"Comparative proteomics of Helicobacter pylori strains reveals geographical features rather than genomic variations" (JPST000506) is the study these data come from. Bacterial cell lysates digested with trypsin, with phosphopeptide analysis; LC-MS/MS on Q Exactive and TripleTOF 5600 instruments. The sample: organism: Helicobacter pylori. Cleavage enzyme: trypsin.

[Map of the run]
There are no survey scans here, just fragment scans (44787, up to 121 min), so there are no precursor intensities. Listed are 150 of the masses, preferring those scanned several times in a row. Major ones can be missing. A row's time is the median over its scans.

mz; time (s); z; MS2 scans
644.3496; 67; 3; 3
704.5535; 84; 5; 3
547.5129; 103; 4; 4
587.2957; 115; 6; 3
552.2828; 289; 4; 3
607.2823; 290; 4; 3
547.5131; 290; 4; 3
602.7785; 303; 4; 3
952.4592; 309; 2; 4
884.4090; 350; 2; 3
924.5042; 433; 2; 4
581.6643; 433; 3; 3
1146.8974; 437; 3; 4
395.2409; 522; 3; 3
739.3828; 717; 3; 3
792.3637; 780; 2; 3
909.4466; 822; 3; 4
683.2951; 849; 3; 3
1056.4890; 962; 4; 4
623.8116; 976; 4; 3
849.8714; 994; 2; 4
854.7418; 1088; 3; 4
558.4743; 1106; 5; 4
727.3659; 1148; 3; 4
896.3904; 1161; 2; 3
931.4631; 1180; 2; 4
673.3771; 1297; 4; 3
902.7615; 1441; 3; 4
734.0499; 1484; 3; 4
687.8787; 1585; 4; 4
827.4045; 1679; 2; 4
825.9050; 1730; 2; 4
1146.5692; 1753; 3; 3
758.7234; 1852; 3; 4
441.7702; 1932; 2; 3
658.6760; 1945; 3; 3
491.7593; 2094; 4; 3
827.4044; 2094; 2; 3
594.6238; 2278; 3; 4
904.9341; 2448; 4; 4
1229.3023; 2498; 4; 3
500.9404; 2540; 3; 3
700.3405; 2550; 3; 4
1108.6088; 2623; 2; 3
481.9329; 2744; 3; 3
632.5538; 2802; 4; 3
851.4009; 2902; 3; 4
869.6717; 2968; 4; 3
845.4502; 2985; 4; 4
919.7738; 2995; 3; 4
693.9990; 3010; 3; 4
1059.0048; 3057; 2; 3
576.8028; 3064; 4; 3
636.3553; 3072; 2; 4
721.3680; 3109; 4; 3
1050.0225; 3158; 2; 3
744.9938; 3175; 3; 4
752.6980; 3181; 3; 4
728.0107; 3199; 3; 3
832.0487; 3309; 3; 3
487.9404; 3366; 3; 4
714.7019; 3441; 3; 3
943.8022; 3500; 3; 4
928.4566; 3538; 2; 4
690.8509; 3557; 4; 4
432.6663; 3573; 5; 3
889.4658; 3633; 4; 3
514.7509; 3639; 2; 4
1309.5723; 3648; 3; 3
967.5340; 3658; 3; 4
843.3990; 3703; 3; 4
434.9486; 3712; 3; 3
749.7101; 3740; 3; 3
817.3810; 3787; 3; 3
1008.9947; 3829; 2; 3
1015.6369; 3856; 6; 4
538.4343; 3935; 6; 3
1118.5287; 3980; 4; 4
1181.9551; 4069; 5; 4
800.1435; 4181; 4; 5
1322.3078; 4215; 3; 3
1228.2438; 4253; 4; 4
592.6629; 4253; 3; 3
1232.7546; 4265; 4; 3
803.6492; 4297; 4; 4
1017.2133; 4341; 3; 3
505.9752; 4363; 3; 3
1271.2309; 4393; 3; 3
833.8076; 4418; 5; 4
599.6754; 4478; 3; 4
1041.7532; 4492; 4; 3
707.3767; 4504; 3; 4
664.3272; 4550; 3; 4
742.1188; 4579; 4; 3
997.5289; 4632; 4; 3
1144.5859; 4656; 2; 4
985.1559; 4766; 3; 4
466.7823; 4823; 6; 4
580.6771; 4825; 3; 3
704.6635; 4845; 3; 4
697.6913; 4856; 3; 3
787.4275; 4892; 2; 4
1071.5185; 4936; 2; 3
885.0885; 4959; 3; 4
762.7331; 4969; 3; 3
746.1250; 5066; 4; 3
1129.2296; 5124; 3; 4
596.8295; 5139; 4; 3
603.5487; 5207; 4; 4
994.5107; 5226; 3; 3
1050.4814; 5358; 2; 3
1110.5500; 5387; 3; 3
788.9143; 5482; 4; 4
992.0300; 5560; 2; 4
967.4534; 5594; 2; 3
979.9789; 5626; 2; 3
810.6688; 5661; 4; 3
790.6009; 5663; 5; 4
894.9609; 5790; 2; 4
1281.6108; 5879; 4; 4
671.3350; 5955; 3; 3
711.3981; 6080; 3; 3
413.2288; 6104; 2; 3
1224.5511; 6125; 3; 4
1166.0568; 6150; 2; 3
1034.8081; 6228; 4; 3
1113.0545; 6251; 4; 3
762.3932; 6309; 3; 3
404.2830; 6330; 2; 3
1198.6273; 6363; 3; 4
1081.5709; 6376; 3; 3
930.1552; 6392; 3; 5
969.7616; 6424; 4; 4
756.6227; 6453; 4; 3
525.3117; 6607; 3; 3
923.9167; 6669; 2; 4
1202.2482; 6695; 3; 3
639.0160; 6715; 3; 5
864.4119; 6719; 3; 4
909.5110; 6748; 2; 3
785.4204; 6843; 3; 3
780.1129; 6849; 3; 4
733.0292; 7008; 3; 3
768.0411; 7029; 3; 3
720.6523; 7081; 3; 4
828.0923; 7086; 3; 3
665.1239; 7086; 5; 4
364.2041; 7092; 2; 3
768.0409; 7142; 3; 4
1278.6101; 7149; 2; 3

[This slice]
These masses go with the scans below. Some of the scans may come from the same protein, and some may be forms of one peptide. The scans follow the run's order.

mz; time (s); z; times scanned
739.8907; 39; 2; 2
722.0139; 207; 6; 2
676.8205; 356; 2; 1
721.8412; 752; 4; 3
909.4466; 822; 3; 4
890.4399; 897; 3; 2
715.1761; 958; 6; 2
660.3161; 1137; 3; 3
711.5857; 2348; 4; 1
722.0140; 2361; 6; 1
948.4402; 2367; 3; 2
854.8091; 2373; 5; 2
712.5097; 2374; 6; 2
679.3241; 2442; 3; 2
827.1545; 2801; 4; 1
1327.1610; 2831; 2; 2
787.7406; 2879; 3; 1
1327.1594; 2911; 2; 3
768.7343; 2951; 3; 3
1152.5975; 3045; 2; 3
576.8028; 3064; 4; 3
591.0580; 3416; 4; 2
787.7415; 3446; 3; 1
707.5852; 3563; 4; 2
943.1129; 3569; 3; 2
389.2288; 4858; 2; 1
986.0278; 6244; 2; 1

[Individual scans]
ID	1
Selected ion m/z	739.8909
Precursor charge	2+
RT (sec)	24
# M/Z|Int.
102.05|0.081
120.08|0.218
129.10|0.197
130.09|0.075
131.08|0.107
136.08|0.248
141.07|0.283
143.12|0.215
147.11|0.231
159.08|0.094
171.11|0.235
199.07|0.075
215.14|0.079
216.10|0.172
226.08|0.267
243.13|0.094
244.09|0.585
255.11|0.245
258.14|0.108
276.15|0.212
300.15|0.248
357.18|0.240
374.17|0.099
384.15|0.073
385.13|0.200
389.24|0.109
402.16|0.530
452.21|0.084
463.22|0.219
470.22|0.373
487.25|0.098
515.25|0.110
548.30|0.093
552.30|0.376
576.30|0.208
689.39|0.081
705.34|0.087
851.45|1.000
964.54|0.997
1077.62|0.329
Candidates, best first:
- GTNEIIGLEYIEK (near certain, 99%)
Protein: Tyrosine--tRNA ligase (tyrS, P56417)
Explained peaks: 147.11 -> y1, 276.15 -> y2, 389.24 -> y3, 552.30 -> y4, 851.45 -> y7, 964.54 -> y8, 1077.62 -> y9, 159.08 -> b2, 402.16 -> b4, 515.25 -> b5, 129.10 -> y1-H2O, 130.09 -> y1-NH3, 258.14 -> y2-H2O, 141.07 -> b2-H2O, 255.11 -> b3-H2O, 384.15 -> b4-H2O, 385.13 -> b4-NH3, 131.08 -> a2, 374.17 -> a4, 487.25 -> a5, 143.12 -> int. IG-CO, 171.11 -> int. IG, 215.14 -> int. EI-CO, 216.10 -> int. TN, 226.08 -> int. NE-H2O, 243.13 -> int. EI, 244.09 -> int. NE, 300.15 -> int. GLE, 357.18 -> int. NEI, 463.22 -> int. GLEY, 102.05 -> immonium E, 136.08 -> immonium Y

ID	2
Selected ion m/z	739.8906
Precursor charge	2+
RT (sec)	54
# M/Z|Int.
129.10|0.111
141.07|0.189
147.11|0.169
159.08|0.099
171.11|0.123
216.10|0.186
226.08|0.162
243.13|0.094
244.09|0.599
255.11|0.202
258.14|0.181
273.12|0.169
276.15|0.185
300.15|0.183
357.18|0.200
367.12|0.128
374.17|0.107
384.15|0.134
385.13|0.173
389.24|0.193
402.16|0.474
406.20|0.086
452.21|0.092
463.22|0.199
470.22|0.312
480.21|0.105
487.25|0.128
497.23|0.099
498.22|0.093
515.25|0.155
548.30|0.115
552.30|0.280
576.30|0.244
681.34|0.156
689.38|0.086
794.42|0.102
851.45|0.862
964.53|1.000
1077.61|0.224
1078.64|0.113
The same precursor as scan 1. The peaks in common include scan 1's b5, y1, y2, y3, y4, y7, y8 and y9.
Candidates, best first:
- GTNEIIGLEYIEK (near certain, 99%)
Protein: Tyrosine--tRNA ligase (tyrS, P56417)
Explained peaks: 147.11 -> y1, 276.15 -> y2, 389.24 -> y3, 552.30 -> y4, 681.34 -> y5, 794.42 -> y6, 851.45 -> y7, 964.53 -> y8, 1077.61 -> y9, 159.08 -> b2, 273.12 -> b3, 402.16 -> b4, 515.25 -> b5, 129.10 -> y1-H2O, 258.14 -> y2-H2O, 141.07 -> b2-H2O, 255.11 -> b3-H2O, 384.15 -> b4-H2O, 385.13 -> b4-NH3, 497.23 -> b5-H2O, 498.22 -> b5-NH3, 374.17 -> a4, 487.25 -> a5, 171.11 -> int. IG, 216.10 -> int. TN, 226.08 -> int. NE-H2O, 243.13 -> int. EI, 244.09 -> int. NE, 300.15 -> int. GLE, 357.18 -> int. NEI, 406.20 -> int. LEY, 463.22 -> int. GLEY

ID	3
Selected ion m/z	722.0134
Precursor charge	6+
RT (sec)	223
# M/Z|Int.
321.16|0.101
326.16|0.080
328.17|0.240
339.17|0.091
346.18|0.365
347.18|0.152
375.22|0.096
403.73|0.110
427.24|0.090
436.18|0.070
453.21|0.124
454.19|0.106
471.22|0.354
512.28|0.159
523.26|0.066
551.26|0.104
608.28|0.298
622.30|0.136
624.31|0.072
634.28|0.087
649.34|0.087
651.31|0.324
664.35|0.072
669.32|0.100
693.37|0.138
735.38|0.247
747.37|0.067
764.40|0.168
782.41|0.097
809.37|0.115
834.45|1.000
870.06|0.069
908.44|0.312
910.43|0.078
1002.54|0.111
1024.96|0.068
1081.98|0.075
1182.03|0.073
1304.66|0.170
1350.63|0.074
Candidates, best first: unidentified

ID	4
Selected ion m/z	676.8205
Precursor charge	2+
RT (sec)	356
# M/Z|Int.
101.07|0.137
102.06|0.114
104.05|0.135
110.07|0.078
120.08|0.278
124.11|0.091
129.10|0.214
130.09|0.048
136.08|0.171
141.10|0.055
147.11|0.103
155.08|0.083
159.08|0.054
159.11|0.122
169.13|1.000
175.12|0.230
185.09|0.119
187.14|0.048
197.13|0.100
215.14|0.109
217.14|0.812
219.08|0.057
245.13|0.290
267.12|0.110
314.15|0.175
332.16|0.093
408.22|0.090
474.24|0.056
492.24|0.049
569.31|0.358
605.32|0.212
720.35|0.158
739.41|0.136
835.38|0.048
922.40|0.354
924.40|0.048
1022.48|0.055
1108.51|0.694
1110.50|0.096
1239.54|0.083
Candidates, best first:
- IMSVSDDLMWR (likely, 65%)
- LMSVSDDLMWR (long shot, 35%)
I/L variants: identical fragment masses.
Protein: Tyrosine--tRNA ligase (tyrS, P56417)
Explained peaks under the best match: 175.12 -> y1, 492.24 -> y3, 605.32 -> y4, 720.35 -> y5, 835.38 -> y6, 922.40 -> y7, 1108.51 -> y9, 1239.54 -> y10, 245.13 -> b2, 332.16 -> b3, 314.15 -> b3-H2O, 217.14 -> a2, 219.08 -> int. MS, 104.05 -> immonium M

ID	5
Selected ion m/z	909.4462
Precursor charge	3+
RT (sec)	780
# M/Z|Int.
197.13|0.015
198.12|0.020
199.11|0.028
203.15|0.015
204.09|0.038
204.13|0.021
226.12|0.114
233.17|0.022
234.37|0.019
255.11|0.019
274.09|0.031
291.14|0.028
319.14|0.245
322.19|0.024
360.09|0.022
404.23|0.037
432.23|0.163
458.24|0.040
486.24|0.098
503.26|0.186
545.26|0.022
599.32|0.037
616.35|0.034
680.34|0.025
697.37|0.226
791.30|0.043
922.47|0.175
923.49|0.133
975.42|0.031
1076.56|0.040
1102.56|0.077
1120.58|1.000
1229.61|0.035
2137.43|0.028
Candidates, best first:
- (cam)-GGFIALSQM(ox)GDANASIPTPQPVYYR (long shot, 35%)
Protein: Urease subunit beta (ureB, P69996), if the peptide is right
Explained peaks: 697.37 -> y5, 922.47 -> y7, 1120.58 -> y9, 319.14 -> b3, 432.23 -> b4, 503.26 -> b5, 616.35 -> b6, 680.34 -> y5-NH3, 1102.56 -> y9-H2O, 291.14 -> a3, 404.23 -> a4, 197.13 -> int. PV, 198.12 -> int. PQ-CO, 199.11 -> int. PT, 226.12 -> int. PQ, 923.49 -> y7 iso1

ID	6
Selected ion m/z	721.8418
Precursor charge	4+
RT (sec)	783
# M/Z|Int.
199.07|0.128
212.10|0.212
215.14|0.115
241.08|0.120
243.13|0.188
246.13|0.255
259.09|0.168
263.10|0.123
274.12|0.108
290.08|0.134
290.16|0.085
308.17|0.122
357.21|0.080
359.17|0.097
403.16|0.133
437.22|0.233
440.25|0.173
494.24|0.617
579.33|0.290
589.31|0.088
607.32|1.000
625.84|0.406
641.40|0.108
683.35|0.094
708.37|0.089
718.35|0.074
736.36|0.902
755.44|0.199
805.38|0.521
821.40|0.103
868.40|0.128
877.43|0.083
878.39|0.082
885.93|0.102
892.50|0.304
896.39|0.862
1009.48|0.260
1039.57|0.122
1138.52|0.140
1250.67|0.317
Candidates, best first:
- HGIEGIEC(cam)LEEFDPNFH(cam)NAIMQVK (long shot, 20%)
- HGIEGIEC(cam)LEEFDPNFHNAIM(cam)QVK (long shot, 5%)
The doubt is over which residue is modified.
Protein: Protein GrpE (grpE, A0AAE7DTC8), if the peptide is right
Explained peaks under the best match: 308.17 -> b3, 437.22 -> b4, 494.24 -> b5, 607.32 -> b6, 736.36 -> b7, 896.39 -> b8, 1009.48 -> b9, 1138.52 -> b10, 357.21 -> y3-NH3, 290.16 -> b3-H2O, 589.31 -> b6-H2O, 718.35 -> b7-H2O, 878.39 -> b8-H2O, 579.33 -> a6, 708.37 -> a7, 868.40 -> a8, 212.10 -> int. PN, 215.14 -> int. IE-CO, 241.08 -> int. EE-H2O, 243.13 -> int. IE, 246.13 -> int. C(cam)L-CO, 259.09 -> int. EE, 263.10 -> int. FD, 274.12 -> int. C(cam)L, 290.08 -> int. EC(cam), 359.17 -> int. PNF, 403.16 -> int. IEC(cam)

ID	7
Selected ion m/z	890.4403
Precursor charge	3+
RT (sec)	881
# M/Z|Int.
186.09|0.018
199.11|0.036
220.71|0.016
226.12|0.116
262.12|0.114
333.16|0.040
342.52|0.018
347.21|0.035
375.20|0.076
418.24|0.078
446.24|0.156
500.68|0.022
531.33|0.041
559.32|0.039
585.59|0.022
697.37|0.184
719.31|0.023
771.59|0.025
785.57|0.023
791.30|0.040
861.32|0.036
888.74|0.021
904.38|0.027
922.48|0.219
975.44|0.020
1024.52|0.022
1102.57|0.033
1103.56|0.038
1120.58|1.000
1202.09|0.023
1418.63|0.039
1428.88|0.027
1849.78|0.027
Candidates, best first:
- GGFIALSQM(ox)GDANASIPTPQPVYYR (very likely, 90%)
Protein: Urease subunit beta (ureB, P69996)
Explained peaks: 697.37 -> y5, 922.48 -> y7, 1120.58 -> y9, 262.12 -> b3, 375.20 -> b4, 446.24 -> b5, 559.32 -> b6, 1102.57 -> y9-H2O, 1103.56 -> y9-NH3, 1418.63 -> b15-H2O, 347.21 -> a4, 418.24 -> a5, 531.33 -> a6, 186.09 -> int. AN, 199.11 -> int. PT, 226.12 -> int. PQ

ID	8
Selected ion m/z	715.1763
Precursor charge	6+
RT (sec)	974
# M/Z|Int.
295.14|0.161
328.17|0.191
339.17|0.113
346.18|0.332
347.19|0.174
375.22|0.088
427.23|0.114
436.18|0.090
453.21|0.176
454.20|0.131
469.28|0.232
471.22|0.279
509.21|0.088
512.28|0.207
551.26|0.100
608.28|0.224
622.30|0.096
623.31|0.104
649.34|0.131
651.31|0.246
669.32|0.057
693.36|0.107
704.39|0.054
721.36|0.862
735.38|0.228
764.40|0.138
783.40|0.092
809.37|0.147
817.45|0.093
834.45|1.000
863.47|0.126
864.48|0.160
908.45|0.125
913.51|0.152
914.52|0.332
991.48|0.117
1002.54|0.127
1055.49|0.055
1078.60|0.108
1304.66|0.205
Candidates, best first:
- VAGEHNILPASTNPTIPFTVNTEAEHMDMLM(ox)VC(cam)HHLDK (toss-up, 40%)
- VAGEHNILPASTNPTIPFTVNTEAEHMDM(ox)LMVC(cam)HHLDK (long shot, 30%)
- VAGEHNILPASTNPTIPFTVNTEAEHM(ox)DMLMVC(cam)HHLDK (long shot, 20%)
The doubt is over which residue is modified.
Protein: Urease subunit beta (ureB, P69996)
Explained peaks under the best match: 375.22 -> y3, 512.28 -> y4, 649.34 -> y5, 809.37 -> y6, 908.45 -> y7, 608.28 -> b6, 721.36 -> b7, 834.45 -> b8, 1002.54 -> b10, 1304.66 -> b13, 991.48 -> y8-CH4SO, 339.17 -> b4-H2O, 693.36 -> a7, 328.17 -> int. PFT-H2O, 346.18 -> int. PFT, 471.22 -> int. PASTN, 347.19 -> int. PFT iso1

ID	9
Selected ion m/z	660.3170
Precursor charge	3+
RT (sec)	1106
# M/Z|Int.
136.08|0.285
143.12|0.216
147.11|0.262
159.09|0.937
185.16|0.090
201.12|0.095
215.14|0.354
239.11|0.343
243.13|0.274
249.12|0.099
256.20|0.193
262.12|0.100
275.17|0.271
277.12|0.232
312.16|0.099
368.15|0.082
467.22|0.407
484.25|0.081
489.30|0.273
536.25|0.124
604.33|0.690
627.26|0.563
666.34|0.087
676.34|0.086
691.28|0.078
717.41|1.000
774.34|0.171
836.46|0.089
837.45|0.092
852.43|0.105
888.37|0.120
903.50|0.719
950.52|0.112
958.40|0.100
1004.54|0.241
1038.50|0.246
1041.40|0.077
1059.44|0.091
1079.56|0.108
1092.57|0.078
Candidates, best first:
- HTEVC(cam)FNSTWLDTLGAK (near certain, 98%)
Protein: a variant or close relative of Tyrosine--tRNA ligase (tyrS, P56417)
Explained peaks: 147.11 -> y1, 275.17 -> y3, 489.30 -> y5, 604.33 -> y6, 717.41 -> y7, 903.50 -> y8, 1004.54 -> y9, 239.11 -> b2, 368.15 -> b3, 467.22 -> b4, 627.26 -> b5, 888.37 -> b7, 201.12 -> y2-NH3, 215.14 -> int. TL, 262.12 -> int. FN, 159.09 -> immonium W

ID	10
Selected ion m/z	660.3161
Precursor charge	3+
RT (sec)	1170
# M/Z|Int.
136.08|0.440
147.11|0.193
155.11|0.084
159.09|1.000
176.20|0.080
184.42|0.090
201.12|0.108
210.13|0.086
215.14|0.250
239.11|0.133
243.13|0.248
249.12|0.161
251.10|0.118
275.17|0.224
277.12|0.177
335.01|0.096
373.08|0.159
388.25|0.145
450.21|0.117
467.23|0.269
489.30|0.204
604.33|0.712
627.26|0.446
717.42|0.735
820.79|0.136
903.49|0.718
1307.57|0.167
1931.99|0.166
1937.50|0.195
Same precursor as scan 9. Shared peaks include that scan's b4, b5, y1, y3, y5, y6, y7 and y8.
Candidates, best first:
- HTEVC(cam)FNSTWLDTLGAK (near certain, 99%)
Protein: a variant or close relative of Tyrosine--tRNA ligase (tyrS, P56417)
Explained peaks: 147.11 -> y1, 275.17 -> y3, 388.25 -> y4, 489.30 -> y5, 604.33 -> y6, 717.42 -> y7, 903.49 -> y8, 239.11 -> b2, 467.23 -> b4, 627.26 -> b5, 201.12 -> y2-NH3, 215.14 -> int. TL, 159.09 -> immonium W

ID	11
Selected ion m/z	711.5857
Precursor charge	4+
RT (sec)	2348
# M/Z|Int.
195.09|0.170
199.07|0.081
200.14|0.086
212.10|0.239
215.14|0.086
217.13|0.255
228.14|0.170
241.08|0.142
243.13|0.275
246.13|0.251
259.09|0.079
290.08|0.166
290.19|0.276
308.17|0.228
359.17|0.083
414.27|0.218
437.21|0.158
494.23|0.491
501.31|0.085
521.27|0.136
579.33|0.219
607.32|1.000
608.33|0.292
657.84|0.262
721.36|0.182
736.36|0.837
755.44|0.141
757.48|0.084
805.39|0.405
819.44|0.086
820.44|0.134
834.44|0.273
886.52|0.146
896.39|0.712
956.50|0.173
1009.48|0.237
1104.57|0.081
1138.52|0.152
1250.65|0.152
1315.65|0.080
Candidates, best first:
- HGIEGIEC(cam)LEEFDPNFHNAIM(ox)QVK (near certain, 99%)
Protein: Protein GrpE (grpE, A0AAE7DTC8)
Explained peaks: 521.27 -> y4, 819.44 -> y7, 956.50 -> y8, 657.84 -> y11^2, 195.09 -> b2, 308.17 -> b3, 437.21 -> b4, 494.23 -> b5, 607.32 -> b6, 736.36 -> b7, 896.39 -> b8, 1009.48 -> b9, 1138.52 -> b10, 755.44 -> y7-CH4SO, 1250.65 -> y11-CH4SO, 579.33 -> a6, 200.14 -> int. QV-CO, 212.10 -> int. PN, 215.14 -> int. IE-CO, 228.14 -> int. QV, 241.08 -> int. EE-H2O, 243.13 -> int. IE, 259.09 -> int. EE, 290.08 -> int. EC(cam), 359.17 -> int. PNF, 608.33 -> b6 iso1

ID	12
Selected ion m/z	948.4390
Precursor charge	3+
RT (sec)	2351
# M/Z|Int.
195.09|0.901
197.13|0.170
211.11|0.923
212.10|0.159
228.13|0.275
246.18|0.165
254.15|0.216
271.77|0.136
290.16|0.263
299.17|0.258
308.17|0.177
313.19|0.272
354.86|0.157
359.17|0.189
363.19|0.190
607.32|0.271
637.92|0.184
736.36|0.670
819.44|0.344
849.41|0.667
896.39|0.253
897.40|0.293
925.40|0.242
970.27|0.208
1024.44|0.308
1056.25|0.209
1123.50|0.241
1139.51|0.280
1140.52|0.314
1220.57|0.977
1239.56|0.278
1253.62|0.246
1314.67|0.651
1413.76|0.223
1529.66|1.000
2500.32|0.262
Same neutral mass as scan 11, in a different charge state and at about the same time. Shared peaks include that scan's b2, b3, b6, b7, b8 and y7.
Candidates, best first:
- HGIEGIEC(cam)LEEFDPNFHNAIM(ox)QVK (very likely, 90%)
Protein: Protein GrpE (grpE, A0AAE7DTC8)
Explained peaks: 246.18 -> y2, 819.44 -> y7, 1314.67 -> y11, 195.09 -> b2, 308.17 -> b3, 607.32 -> b6, 736.36 -> b7, 896.39 -> b8, 1529.66 -> b13, 290.16 -> b3-H2O, 299.17 -> int. NAI, 359.17 -> int. PNF

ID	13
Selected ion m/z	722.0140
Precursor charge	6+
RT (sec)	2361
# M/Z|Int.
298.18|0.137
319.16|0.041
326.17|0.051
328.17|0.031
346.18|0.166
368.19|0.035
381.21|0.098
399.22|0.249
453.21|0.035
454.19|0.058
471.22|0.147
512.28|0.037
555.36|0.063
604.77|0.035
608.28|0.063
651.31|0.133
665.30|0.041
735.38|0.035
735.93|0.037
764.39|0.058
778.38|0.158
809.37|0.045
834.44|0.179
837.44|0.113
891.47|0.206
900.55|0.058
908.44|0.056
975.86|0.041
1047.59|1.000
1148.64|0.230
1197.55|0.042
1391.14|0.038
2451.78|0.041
Candidates, best first:
- (cam)-VAGEHNILPASTNPTIPFTVNTEAEHMDMLMVC(cam)HHLDK (long shot, 30%)
- VAGEH(cam)NILPASTNPTIPFTVNTEAEHMDMLMVC(cam)HHLDK (long shot, 5%)
The doubt is over which residue is modified.
Protein: Urease subunit beta (ureB, P69996), if the peptide is right
Explained peaks under the best match: 512.28 -> y4, 809.37 -> y6, 908.44 -> y7, 665.30 -> b6, 778.38 -> b7, 891.47 -> b8

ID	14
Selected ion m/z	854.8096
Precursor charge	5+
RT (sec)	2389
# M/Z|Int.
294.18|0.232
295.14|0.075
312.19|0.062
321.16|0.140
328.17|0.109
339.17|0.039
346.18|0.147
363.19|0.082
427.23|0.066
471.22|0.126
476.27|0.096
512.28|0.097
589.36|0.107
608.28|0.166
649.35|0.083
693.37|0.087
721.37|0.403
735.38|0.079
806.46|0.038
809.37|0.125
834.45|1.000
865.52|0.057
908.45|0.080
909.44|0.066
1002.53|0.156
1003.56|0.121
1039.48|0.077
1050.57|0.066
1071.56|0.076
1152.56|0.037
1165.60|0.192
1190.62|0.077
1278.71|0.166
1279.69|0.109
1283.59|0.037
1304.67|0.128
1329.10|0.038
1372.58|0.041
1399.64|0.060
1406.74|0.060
Candidates, best first:
- VAGEHNILPASTNPTIPFTVNTEAEHMDMLMVC(cam)HHLDK (very likely, 90%)
Protein: Urease subunit beta (ureB, P69996)
Explained peaks: 512.28 -> y4, 649.35 -> y5, 809.37 -> y6, 908.45 -> y7, 1039.48 -> y8, 1152.56 -> y9, 1283.59 -> y10, 608.28 -> b6, 721.37 -> b7, 834.45 -> b8, 1002.53 -> b10, 1190.62 -> b12, 1304.67 -> b13, 339.17 -> b4-H2O, 1071.56 -> b11-H2O, 693.37 -> a7, 806.46 -> a8, 294.18 -> int. PTI-H2O, 312.19 -> int. PTI, 328.17 -> int. PFT-H2O, 346.18 -> int. PFT, 471.22 -> int. PASTN, 909.44 -> y7 iso1

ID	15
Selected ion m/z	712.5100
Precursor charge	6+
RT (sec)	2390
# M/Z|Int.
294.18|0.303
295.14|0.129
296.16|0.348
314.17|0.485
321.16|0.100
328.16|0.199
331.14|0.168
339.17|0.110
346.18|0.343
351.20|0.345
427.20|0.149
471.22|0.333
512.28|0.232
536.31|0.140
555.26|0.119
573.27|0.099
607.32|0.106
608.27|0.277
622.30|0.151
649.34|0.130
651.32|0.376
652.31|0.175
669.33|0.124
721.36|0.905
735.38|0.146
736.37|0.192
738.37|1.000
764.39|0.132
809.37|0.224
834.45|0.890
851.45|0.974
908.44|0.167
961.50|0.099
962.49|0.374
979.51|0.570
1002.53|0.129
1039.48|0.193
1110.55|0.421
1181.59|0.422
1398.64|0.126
Same neutral mass as scan 14, in a different charge state and at about the same time. Shared peaks include scan 14's b7, b8, b10, y4, y5, y6, y7 and y8.
Candidates, best first:
- VAGEHNILPASTNPTIPFTVNTEAEHMDMLMVC(cam)HHLDK (very likely, 90%)
Protein: Urease subunit beta (ureB, P69996)
Explained peaks: 512.28 -> y4, 649.34 -> y5, 809.37 -> y6, 908.44 -> y7, 1039.48 -> y8, 1398.64 -> y11, 608.27 -> b6, 721.36 -> b7, 834.45 -> b8, 1002.53 -> b10, 339.17 -> b4-H2O, 328.16 -> int. PFT-H2O, 346.18 -> int. PFT, 471.22 -> int. PASTN

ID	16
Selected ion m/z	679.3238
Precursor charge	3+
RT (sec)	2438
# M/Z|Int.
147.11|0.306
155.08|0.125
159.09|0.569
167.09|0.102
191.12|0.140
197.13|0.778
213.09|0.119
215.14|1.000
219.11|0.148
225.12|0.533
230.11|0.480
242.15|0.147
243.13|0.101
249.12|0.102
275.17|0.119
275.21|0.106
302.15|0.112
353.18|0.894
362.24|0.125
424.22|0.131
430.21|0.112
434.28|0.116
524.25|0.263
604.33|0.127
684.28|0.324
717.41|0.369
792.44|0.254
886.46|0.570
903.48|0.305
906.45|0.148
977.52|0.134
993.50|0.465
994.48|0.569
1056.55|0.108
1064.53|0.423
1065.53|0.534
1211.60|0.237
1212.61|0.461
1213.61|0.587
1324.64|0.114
Candidates, best first:
- (cam)-HTEVC(cam)FNSTWLDTLGAK (toss-up, 50%)
- H(cam)TEVC(cam)FNSTWLDTLGAK (long shot, 20%)
The doubt is over which residue is modified.
Protein: a variant or close relative of Tyrosine--tRNA ligase (tyrS, P56417), if the peptide is right
Explained peaks under the best match: 147.11 -> y1, 275.17 -> y3, 604.33 -> y6, 717.41 -> y7, 903.48 -> y8, 213.09 -> b3^2, 524.25 -> b4, 684.28 -> b5, 886.46 -> y8-NH3, 167.09 -> a1, 242.15 -> int. LGA, 159.09 -> immonium W

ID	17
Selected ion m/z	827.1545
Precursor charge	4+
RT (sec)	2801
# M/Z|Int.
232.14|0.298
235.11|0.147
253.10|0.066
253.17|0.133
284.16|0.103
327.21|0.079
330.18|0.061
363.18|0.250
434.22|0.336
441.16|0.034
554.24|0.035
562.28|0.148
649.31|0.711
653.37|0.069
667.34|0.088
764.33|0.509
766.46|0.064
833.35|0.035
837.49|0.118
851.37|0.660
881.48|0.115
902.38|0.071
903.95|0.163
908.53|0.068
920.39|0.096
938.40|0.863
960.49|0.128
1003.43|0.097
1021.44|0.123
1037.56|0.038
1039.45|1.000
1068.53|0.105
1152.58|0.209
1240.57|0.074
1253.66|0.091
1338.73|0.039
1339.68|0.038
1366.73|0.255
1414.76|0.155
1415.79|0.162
Candidates, best first:
- (cam)-IRPQTIAAEDTLHDMGIFSITSSDSQAMGR (likely, 70%)
Protein: Urease subunit beta (ureB, P69996), if the peptide is right
Explained peaks: 232.14 -> y2, 434.22 -> y4, 562.28 -> y5, 649.31 -> y6, 764.33 -> y7, 851.37 -> y8, 938.40 -> y9, 1039.45 -> y10, 327.21 -> b2, 653.37 -> b5, 766.46 -> b6, 837.49 -> b7, 908.53 -> b8, 1037.56 -> b9, 1366.73 -> b12, 903.95 -> b16^2, 960.49 -> b17^2, 833.35 -> y8-H2O, 920.39 -> y9-H2O, 1021.44 -> y10-H2O, 1068.53 -> b19-H2O^2, 1338.73 -> a12, 235.11 -> int. FS, 253.10 -> int. HD, 441.16 -> int. HDMG

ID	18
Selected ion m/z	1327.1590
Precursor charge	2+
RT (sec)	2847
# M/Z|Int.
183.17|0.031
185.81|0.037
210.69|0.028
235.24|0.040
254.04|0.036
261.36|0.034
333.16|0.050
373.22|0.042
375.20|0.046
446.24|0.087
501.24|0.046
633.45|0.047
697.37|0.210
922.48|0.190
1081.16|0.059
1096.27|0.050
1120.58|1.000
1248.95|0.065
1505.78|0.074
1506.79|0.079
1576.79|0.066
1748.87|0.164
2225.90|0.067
Relative to scan 7, this peptide measures about 16.00 Da lighter. Recurring here: that scan's b4, b5, y5, y7 and y9.
Candidates, best first:
- GGFIALSQMGDANASIPTPQPVYYR (very likely, 90%)
Protein: Urease subunit beta (ureB, P69996)
Explained peaks: 501.24 -> y3, 697.37 -> y5, 922.48 -> y7, 1120.58 -> y9, 1505.78 -> y13, 1748.87 -> y16, 375.20 -> b4, 446.24 -> b5, 1506.79 -> y13 iso1

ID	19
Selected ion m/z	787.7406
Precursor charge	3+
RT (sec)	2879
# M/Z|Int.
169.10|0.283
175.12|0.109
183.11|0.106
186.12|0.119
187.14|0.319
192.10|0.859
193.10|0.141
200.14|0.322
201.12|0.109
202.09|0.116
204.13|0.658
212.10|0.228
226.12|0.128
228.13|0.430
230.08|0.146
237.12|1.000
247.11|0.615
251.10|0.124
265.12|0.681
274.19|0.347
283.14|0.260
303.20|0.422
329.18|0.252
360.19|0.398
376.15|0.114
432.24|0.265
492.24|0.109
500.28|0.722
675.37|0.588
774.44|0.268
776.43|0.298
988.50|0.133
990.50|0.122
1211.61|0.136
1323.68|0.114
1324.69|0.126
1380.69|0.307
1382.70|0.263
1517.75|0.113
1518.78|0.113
Candidates, best first:
- YTINPAIAH(cam)GISEYVGSVEVGK (long shot, 20%)
- YTINPAIAHGISE(cam)YVGSVEVGK (long shot, 15%)
The doubt is over which residue is modified.
Protein: Urease subunit beta (ureB, P69996), if the peptide is right
Explained peaks under the best match: 204.13 -> y2, 303.20 -> y3, 432.24 -> y4, 675.37 -> y7, 774.44 -> y8, 1323.68 -> y13, 1517.75 -> y14, 265.12 -> b2, 492.24 -> b4, 186.12 -> y2-H2O, 329.18 -> y7-H2O^2, 247.11 -> b2-H2O, 360.19 -> b3-H2O, 237.12 -> a2, 169.10 -> int. PA, 183.11 -> int. IS-H2O, 200.14 -> int. IN-CO, 201.12 -> int. IS, 212.10 -> int. NP, 228.13 -> int. IN, 283.14 -> int. NPA, 1324.69 -> y13 iso1, 1518.78 -> y14 iso1

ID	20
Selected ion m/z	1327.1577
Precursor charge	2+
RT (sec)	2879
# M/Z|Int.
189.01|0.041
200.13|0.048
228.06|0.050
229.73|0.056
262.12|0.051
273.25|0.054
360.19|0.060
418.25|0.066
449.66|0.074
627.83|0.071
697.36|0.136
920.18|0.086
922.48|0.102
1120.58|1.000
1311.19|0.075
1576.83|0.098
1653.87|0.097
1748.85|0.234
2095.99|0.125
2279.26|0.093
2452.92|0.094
The same precursor as scan 18. The peaks in common include that scan's y5, y7, y9 and y16.
Candidates, best first:
- GGFIALSQMGDANASIPTPQPVYYR (very likely, 90%)
Protein: Urease subunit beta (ureB, P69996)
Explained peaks: 697.36 -> y5, 922.48 -> y7, 1120.58 -> y9, 1576.83 -> y14, 1748.85 -> y16, 262.12 -> b3, 360.19 -> int. PVY

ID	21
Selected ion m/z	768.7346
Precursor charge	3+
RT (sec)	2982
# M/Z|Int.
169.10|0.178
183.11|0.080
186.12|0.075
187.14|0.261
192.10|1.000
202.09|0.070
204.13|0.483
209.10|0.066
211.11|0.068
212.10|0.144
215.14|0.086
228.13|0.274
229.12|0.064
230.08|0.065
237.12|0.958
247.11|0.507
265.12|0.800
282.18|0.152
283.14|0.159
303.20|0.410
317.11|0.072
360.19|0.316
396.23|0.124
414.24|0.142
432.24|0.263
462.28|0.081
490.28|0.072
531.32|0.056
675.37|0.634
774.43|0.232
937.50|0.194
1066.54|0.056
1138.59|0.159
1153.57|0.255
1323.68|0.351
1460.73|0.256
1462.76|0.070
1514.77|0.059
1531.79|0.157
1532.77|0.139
Candidates, best first:
- YTINPAIAHGISEYVGSVEVGK (near certain, 99%)
Protein: Urease subunit beta (ureB, P69996)
Explained peaks: 204.13 -> y2, 303.20 -> y3, 432.24 -> y4, 531.32 -> y5, 675.37 -> y7, 774.43 -> y8, 937.50 -> y9, 1066.54 -> y10, 1153.57 -> y11, 1323.68 -> y13, 1460.73 -> y14, 1531.79 -> y15, 265.12 -> b2, 186.12 -> y2-H2O, 414.24 -> y4-H2O, 247.11 -> b2-H2O, 360.19 -> b3-H2O, 237.12 -> a2, 169.10 -> int. PA, 187.14 -> int. TI-CO, 209.10 -> int. AH, 211.11 -> int. VE-H2O, 212.10 -> int. NP, 215.14 -> int. TI, 228.13 -> int. IN, 229.12 -> int. VE, 282.18 -> int. PAI, 283.14 -> int. NPA, 396.23 -> int. INPA, 490.28 -> int. PAIAH, 1532.77 -> y15 iso1

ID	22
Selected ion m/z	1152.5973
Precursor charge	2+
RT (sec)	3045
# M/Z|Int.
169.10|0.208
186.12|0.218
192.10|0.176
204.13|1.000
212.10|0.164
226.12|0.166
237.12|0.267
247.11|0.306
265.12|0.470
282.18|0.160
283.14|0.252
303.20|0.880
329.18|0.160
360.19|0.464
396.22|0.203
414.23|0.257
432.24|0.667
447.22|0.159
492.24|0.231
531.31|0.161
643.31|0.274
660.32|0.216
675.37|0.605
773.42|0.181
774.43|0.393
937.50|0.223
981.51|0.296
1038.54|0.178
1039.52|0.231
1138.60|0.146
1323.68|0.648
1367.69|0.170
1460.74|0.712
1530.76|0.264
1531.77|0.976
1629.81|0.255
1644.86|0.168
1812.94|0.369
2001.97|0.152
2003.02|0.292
Same neutral mass as scan 21, in a different charge state. Recurring here: that scan's y4, y5, y7, y8, y9, y13, y14 and y15.
Candidates, best first:
- YTINPAIAHGISEYVGSVEVGK (near certain, 99%)
Protein: Urease subunit beta (ureB, P69996)
Explained peaks: 204.13 -> y2, 303.20 -> y3, 432.24 -> y4, 531.31 -> y5, 675.37 -> y7, 774.43 -> y8, 937.50 -> y9, 1323.68 -> y13, 1460.74 -> y14, 1531.77 -> y15, 1644.86 -> y16, 1812.94 -> y18, 265.12 -> b2, 492.24 -> b4, 773.42 -> b7, 981.51 -> b9, 1038.54 -> b10, 1367.69 -> b13, 1530.76 -> b14, 1629.81 -> b15, 2001.97 -> b19, 186.12 -> y2-H2O, 414.23 -> y4-H2O, 247.11 -> b2-H2O, 360.19 -> b3-H2O, 643.31 -> b6-NH3, 237.12 -> a2, 169.10 -> int. PA, 212.10 -> int. NP, 282.18 -> int. PAI, 283.14 -> int. NPA, 329.18 -> int. TIN, 396.22 -> int. INPA

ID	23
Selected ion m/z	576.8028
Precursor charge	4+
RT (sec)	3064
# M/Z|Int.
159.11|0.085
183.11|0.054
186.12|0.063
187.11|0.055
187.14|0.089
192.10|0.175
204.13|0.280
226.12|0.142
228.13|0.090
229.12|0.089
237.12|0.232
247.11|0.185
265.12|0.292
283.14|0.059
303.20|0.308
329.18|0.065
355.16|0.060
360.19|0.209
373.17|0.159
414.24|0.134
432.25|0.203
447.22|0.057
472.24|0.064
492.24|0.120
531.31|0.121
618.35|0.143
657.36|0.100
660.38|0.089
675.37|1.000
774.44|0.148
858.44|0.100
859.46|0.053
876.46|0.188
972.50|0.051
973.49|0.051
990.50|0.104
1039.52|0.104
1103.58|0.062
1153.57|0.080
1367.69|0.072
Same neutral mass as scan 21, in a different charge state. Recurring here: scan 21's b2, y2, y3, y4, y5, y7, y8 and y11.
Candidates, best first:
- YTINPAIAHGISEYVGSVEVGK (near certain, 99%)
Protein: Urease subunit beta (ureB, P69996)
Explained peaks: 204.13 -> y2, 303.20 -> y3, 432.25 -> y4, 531.31 -> y5, 618.35 -> y6, 675.37 -> y7, 774.44 -> y8, 1153.57 -> y11, 265.12 -> b2, 492.24 -> b4, 1367.69 -> b13, 186.12 -> y2-H2O, 187.11 -> y2-NH3, 414.24 -> y4-H2O, 657.36 -> y7-H2O, 329.18 -> y7-H2O^2, 247.11 -> b2-H2O, 360.19 -> b3-H2O, 237.12 -> a2, 228.13 -> int. IN, 229.12 -> int. VE, 283.14 -> int. NPA, 373.17 -> int. GSVE

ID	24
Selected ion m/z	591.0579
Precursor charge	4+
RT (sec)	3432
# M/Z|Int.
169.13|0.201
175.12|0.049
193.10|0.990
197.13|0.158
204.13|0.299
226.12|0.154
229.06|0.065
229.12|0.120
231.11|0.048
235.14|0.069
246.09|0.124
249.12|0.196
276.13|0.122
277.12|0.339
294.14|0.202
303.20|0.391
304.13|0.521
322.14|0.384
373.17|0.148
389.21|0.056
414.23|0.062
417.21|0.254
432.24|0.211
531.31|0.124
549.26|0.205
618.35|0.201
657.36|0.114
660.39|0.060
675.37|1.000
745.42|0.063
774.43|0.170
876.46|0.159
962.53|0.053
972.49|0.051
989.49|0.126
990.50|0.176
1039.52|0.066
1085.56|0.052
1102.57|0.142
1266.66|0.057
Candidates, best first:
- (cam)-YTINPAIAHGISEYVGSVEVGK (toss-up, 40%)
Protein: Urease subunit beta (ureB, P69996), if the peptide is right
Explained peaks: 204.13 -> y2, 303.20 -> y3, 432.24 -> y4, 531.31 -> y5, 618.35 -> y6, 675.37 -> y7, 774.43 -> y8, 1266.66 -> y12, 322.14 -> b2, 549.26 -> b4, 414.23 -> y4-H2O, 657.36 -> y7-H2O, 304.13 -> b2-H2O, 417.21 -> b3-H2O, 193.10 -> a1, 294.14 -> a2, 229.12 -> int. VE, 373.17 -> int. GSVE

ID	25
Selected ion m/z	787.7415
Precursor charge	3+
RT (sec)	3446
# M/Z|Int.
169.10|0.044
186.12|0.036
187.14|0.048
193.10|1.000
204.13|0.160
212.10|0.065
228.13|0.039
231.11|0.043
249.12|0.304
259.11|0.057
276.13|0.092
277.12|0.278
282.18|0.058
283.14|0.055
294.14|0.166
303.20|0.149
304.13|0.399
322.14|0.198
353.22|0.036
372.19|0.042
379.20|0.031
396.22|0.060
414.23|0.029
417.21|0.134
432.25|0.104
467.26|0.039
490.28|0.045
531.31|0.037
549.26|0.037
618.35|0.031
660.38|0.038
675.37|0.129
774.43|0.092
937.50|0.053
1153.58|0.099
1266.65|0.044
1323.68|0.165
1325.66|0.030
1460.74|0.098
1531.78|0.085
Compared with scan 23, this peptide measures about 57.02 Da heavier. The peaks in common include scan 23's y2, y3, y4, y5, y7, y8 and y11. Shifted by that mass: scan 23's b2 to 322.14, b4 to 549.26.
Candidates, best first:
- (cam)-YTINPAIAHGISEYVGSVEVGK (likely, 75%)
Protein: Urease subunit beta (ureB, P69996), if the peptide is right
Explained peaks: 204.13 -> y2, 303.20 -> y3, 432.25 -> y4, 531.31 -> y5, 675.37 -> y7, 774.43 -> y8, 937.50 -> y9, 1153.58 -> y11, 1323.68 -> y13, 1460.74 -> y14, 1531.78 -> y15, 322.14 -> b2, 549.26 -> b4, 186.12 -> y2-H2O, 414.23 -> y4-H2O, 304.13 -> b2-H2O, 417.21 -> b3-H2O, 193.10 -> a1, 294.14 -> a2, 169.10 -> int. PA, 212.10 -> int. NP, 228.13 -> int. IN, 282.18 -> int. PAI, 283.14 -> int. NPA, 353.22 -> int. PAIA, 379.20 -> int. IAHG, 396.22 -> int. INPA, 490.28 -> int. PAIAH

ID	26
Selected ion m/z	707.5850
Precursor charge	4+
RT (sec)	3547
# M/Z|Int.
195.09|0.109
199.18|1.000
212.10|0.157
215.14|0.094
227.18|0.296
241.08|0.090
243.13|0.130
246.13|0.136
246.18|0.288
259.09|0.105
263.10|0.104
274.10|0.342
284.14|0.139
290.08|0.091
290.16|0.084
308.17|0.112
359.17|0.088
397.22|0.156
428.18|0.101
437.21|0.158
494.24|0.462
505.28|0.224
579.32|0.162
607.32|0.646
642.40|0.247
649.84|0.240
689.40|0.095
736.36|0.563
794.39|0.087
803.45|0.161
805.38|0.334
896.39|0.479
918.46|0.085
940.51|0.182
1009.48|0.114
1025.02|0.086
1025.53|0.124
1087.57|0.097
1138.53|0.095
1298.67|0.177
Compared with scan 12, this peptide measures about 15.98 Da lighter. Recurring here: that scan's b2, b3, b6, b7, b8 and y2. Shifted by that mass: scan 12's y7 to 803.45, y11 to 1298.67.
Candidates, best first:
- HGIEGIEC(cam)LEEFDPNFHNAIMQVK (near certain, 99%)
Protein: Protein GrpE (grpE, A0AAE7DTC8)
Explained peaks: 246.18 -> y2, 505.28 -> y4, 689.40 -> y6, 803.45 -> y7, 940.51 -> y8, 1087.57 -> y9, 1298.67 -> y11, 649.84 -> y11^2, 195.09 -> b2, 308.17 -> b3, 437.21 -> b4, 494.24 -> b5, 607.32 -> b6, 736.36 -> b7, 896.39 -> b8, 1009.48 -> b9, 1138.53 -> b10, 290.16 -> b3-H2O, 579.32 -> a6, 212.10 -> int. PN, 215.14 -> int. IE-CO, 241.08 -> int. EE-H2O, 243.13 -> int. IE, 259.09 -> int. EE, 263.10 -> int. FD, 290.08 -> int. EC(cam), 359.17 -> int. PNF

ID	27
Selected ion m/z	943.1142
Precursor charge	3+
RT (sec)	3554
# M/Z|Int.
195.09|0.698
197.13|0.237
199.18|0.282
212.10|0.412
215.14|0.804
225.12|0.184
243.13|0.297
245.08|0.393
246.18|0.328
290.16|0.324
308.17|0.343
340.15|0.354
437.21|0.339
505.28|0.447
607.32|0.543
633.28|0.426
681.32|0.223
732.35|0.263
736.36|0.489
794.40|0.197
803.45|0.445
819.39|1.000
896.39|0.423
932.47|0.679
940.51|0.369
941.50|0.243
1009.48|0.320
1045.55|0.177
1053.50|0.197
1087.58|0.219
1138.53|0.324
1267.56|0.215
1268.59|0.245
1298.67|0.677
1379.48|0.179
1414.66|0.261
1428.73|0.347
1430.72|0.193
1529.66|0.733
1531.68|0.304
Same neutral mass as scan 26, in a different charge state and at about the same time. The peaks in common include that scan's b9, b10, y2, y4, y7, y8, y9 and y11.
Candidates, best first:
- HGIEGIEC(cam)LEEFDPNFHNAIMQVK (near certain, 99%)
Protein: Protein GrpE (grpE, A0AAE7DTC8)
Explained peaks: 246.18 -> y2, 505.28 -> y4, 803.45 -> y7, 940.51 -> y8, 1087.58 -> y9, 1298.67 -> y11, 195.09 -> b2, 308.17 -> b3, 437.21 -> b4, 607.32 -> b6, 736.36 -> b7, 896.39 -> b8, 1009.48 -> b9, 1138.53 -> b10, 1267.56 -> b11, 1529.66 -> b13, 290.16 -> b3-H2O, 212.10 -> int. PN, 215.14 -> int. IE-CO, 225.12 -> int. IE-H2O, 243.13 -> int. IE, 681.32 -> int. PNFHNA, 941.50 -> y8 iso1

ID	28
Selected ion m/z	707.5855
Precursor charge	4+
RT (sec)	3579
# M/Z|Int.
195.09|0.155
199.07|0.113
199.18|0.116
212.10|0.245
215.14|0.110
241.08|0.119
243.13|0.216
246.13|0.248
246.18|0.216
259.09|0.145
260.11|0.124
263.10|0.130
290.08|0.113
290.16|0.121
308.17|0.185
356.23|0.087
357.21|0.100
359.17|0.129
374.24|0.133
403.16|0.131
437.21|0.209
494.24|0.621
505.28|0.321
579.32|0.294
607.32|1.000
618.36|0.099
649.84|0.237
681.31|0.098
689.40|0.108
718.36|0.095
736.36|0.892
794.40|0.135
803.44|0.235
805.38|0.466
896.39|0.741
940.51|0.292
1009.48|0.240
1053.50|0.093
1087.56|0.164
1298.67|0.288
The same precursor as scan 26. The peaks in common include that scan's y2, y4, y6, y7, y8, y9, y11 and y11^2.
Candidates, best first:
- HGIEGIEC(cam)LEEFDPNFHNAIMQVK (near certain, 99%)
Protein: Protein GrpE (grpE, A0AAE7DTC8)
Explained peaks: 246.18 -> y2, 374.24 -> y3, 505.28 -> y4, 618.36 -> y5, 689.40 -> y6, 803.44 -> y7, 940.51 -> y8, 1087.56 -> y9, 1298.67 -> y11, 649.84 -> y11^2, 195.09 -> b2, 308.17 -> b3, 437.21 -> b4, 494.24 -> b5, 607.32 -> b6, 736.36 -> b7, 896.39 -> b8, 1009.48 -> b9, 356.23 -> y3-H2O, 357.21 -> y3-NH3, 290.16 -> b3-H2O, 718.36 -> b7-H2O, 579.32 -> a6, 212.10 -> int. PN, 215.14 -> int. IE-CO, 241.08 -> int. EE-H2O, 243.13 -> int. IE, 259.09 -> int. EE, 260.11 -> int. MQ, 263.10 -> int. FD, 290.08 -> int. EC(cam), 359.17 -> int. PNF, 403.16 -> int. IEC(cam), 681.31 -> int. PNFHNA

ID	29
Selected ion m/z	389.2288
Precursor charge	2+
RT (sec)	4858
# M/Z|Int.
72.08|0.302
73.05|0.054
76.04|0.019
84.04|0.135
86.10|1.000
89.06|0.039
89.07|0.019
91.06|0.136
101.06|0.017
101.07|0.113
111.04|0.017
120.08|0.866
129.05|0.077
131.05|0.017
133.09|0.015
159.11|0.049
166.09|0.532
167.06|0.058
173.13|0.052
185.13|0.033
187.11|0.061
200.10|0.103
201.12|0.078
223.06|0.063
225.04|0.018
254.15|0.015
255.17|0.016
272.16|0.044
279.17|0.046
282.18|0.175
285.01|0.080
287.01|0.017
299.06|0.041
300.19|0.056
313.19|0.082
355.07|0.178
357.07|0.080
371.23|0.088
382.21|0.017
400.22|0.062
Candidates, best first:
- VSLAQLF (near certain, 99%)
Protein: Urease subunit beta (ureB, P69996)
Explained peaks: 166.09 -> y1, 279.17 -> y2, 187.11 -> b2, 300.19 -> b3, 371.23 -> b4, 282.18 -> b3-H2O, 159.11 -> a2, 173.13 -> int. SL-CO, 185.13 -> int. LA, 200.10 -> int. AQ, 201.12 -> int. SL, 254.15 -> int. SLA-H2O, 272.16 -> int. SLA, 313.19 -> int. LAQ, 400.22 -> int. SLAQ, 72.08 -> immonium V, 84.04 -> immonium Q-NH3, 86.10 -> immonium L/I, 101.07 -> immonium Q, 120.08 -> immonium F

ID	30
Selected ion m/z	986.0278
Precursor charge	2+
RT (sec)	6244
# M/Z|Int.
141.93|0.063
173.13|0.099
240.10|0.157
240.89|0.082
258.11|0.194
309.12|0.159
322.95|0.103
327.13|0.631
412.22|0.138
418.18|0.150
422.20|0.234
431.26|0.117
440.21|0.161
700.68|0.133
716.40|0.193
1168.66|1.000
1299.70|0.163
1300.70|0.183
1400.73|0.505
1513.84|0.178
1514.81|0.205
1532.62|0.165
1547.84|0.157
Candidates, best first:
- EQSIITMPLLEGLDGVQK (very likely, 90%)
Protein: a variant or close relative of Tyrosine--tRNA ligase (tyrS, P56417)
Explained peaks: 431.26 -> y4, 716.40 -> y7, 1168.66 -> y11, 1299.70 -> y12, 1400.73 -> y13, 1513.84 -> y14, 258.11 -> b2, 240.10 -> b2-H2O, 327.13 -> b3-H2O, 440.21 -> b4-H2O, 1300.70 -> y12 iso1

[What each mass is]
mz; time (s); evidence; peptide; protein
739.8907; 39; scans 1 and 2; GTNEIIGLEYIEK; tyrS
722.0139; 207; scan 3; unassigned; -
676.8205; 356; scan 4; IMSVSDDLMWR (I or L uncertain); tyrS
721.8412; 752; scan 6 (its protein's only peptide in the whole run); HGIEGIEC(cam)LEEFDPNFH(cam)NAIMQVK (only a guess); grpE, if the peptide is right (rests on one peptide)
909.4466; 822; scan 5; (cam)-GGFIALSQM(ox)GDANASIPTPQPVYYR (only a guess); ureB, if the peptide is right
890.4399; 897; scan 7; GGFIALSQM(ox)GDANASIPTPQPVYYR; ureB
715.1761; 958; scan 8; VAGEHNILPASTNPTIPFTVNTEAEHMDMLM(ox)VC(cam)HHLDK (site uncertain); ureB
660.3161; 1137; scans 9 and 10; HTEVC(cam)FNSTWLDTLGAK; a variant or close relative of tyrS
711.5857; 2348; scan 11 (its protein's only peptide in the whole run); HGIEGIEC(cam)LEEFDPNFHNAIM(ox)QVK; grpE (rests on one peptide)
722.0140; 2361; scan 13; (cam)-VAGEHNILPASTNPTIPFTVNTEAEHMDMLMVC(cam)HHLDK (only a guess); ureB, if the peptide is right
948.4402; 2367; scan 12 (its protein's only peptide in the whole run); HGIEGIEC(cam)LEEFDPNFHNAIM(ox)QVK; grpE (rests on one peptide)
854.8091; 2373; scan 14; VAGEHNILPASTNPTIPFTVNTEAEHMDMLMVC(cam)HHLDK; ureB
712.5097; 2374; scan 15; VAGEHNILPASTNPTIPFTVNTEAEHMDMLMVC(cam)HHLDK; ureB
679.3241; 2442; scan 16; (cam)-HTEVC(cam)FNSTWLDTLGAK (only a guess); a variant or close relative of tyrS, if the peptide is right
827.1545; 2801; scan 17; (cam)-IRPQTIAAEDTLHDMGIFSITSSDSQAMGR (uncertain); ureB, if the peptide is right
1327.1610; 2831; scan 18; GGFIALSQMGDANASIPTPQPVYYR; ureB
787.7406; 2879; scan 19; YTINPAIAH(cam)GISEYVGSVEVGK (only a guess); ureB, if the peptide is right
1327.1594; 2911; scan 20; GGFIALSQMGDANASIPTPQPVYYR; ureB
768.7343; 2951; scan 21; YTINPAIAHGISEYVGSVEVGK; ureB
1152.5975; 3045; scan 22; YTINPAIAHGISEYVGSVEVGK; ureB
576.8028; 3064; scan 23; YTINPAIAHGISEYVGSVEVGK; ureB
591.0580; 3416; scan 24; (cam)-YTINPAIAHGISEYVGSVEVGK (only a guess); ureB, if the peptide is right
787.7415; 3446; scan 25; (cam)-YTINPAIAHGISEYVGSVEVGK (uncertain); ureB, if the peptide is right
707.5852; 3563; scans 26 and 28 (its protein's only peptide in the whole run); HGIEGIEC(cam)LEEFDPNFHNAIMQVK; grpE (rests on one peptide)
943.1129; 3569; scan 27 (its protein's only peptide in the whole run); HGIEGIEC(cam)LEEFDPNFHNAIMQVK; grpE (rests on one peptide)
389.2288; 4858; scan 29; VSLAQLF; ureB
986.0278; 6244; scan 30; EQSIITMPLLEGLDGVQK; a variant or close relative of tyrS

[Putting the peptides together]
- Scans 1, 2, 4, 9, 10 and 30: 4 peptides of Tyrosine--tRNA ligase (tyrS, P56417) or of its close relatives. Scan 16 may belong here too.
- Scans 7, 8, 14, 15, 18, 20, 21, 22, 23 and 29: 4 peptides of Urease subunit beta (ureB, P69996). These scans cover residues 289-326, 409-430, 452-476 and 560-566 of its 569 residues. Scans 5, 13, 17, 19, 24 and 25 may belong here too.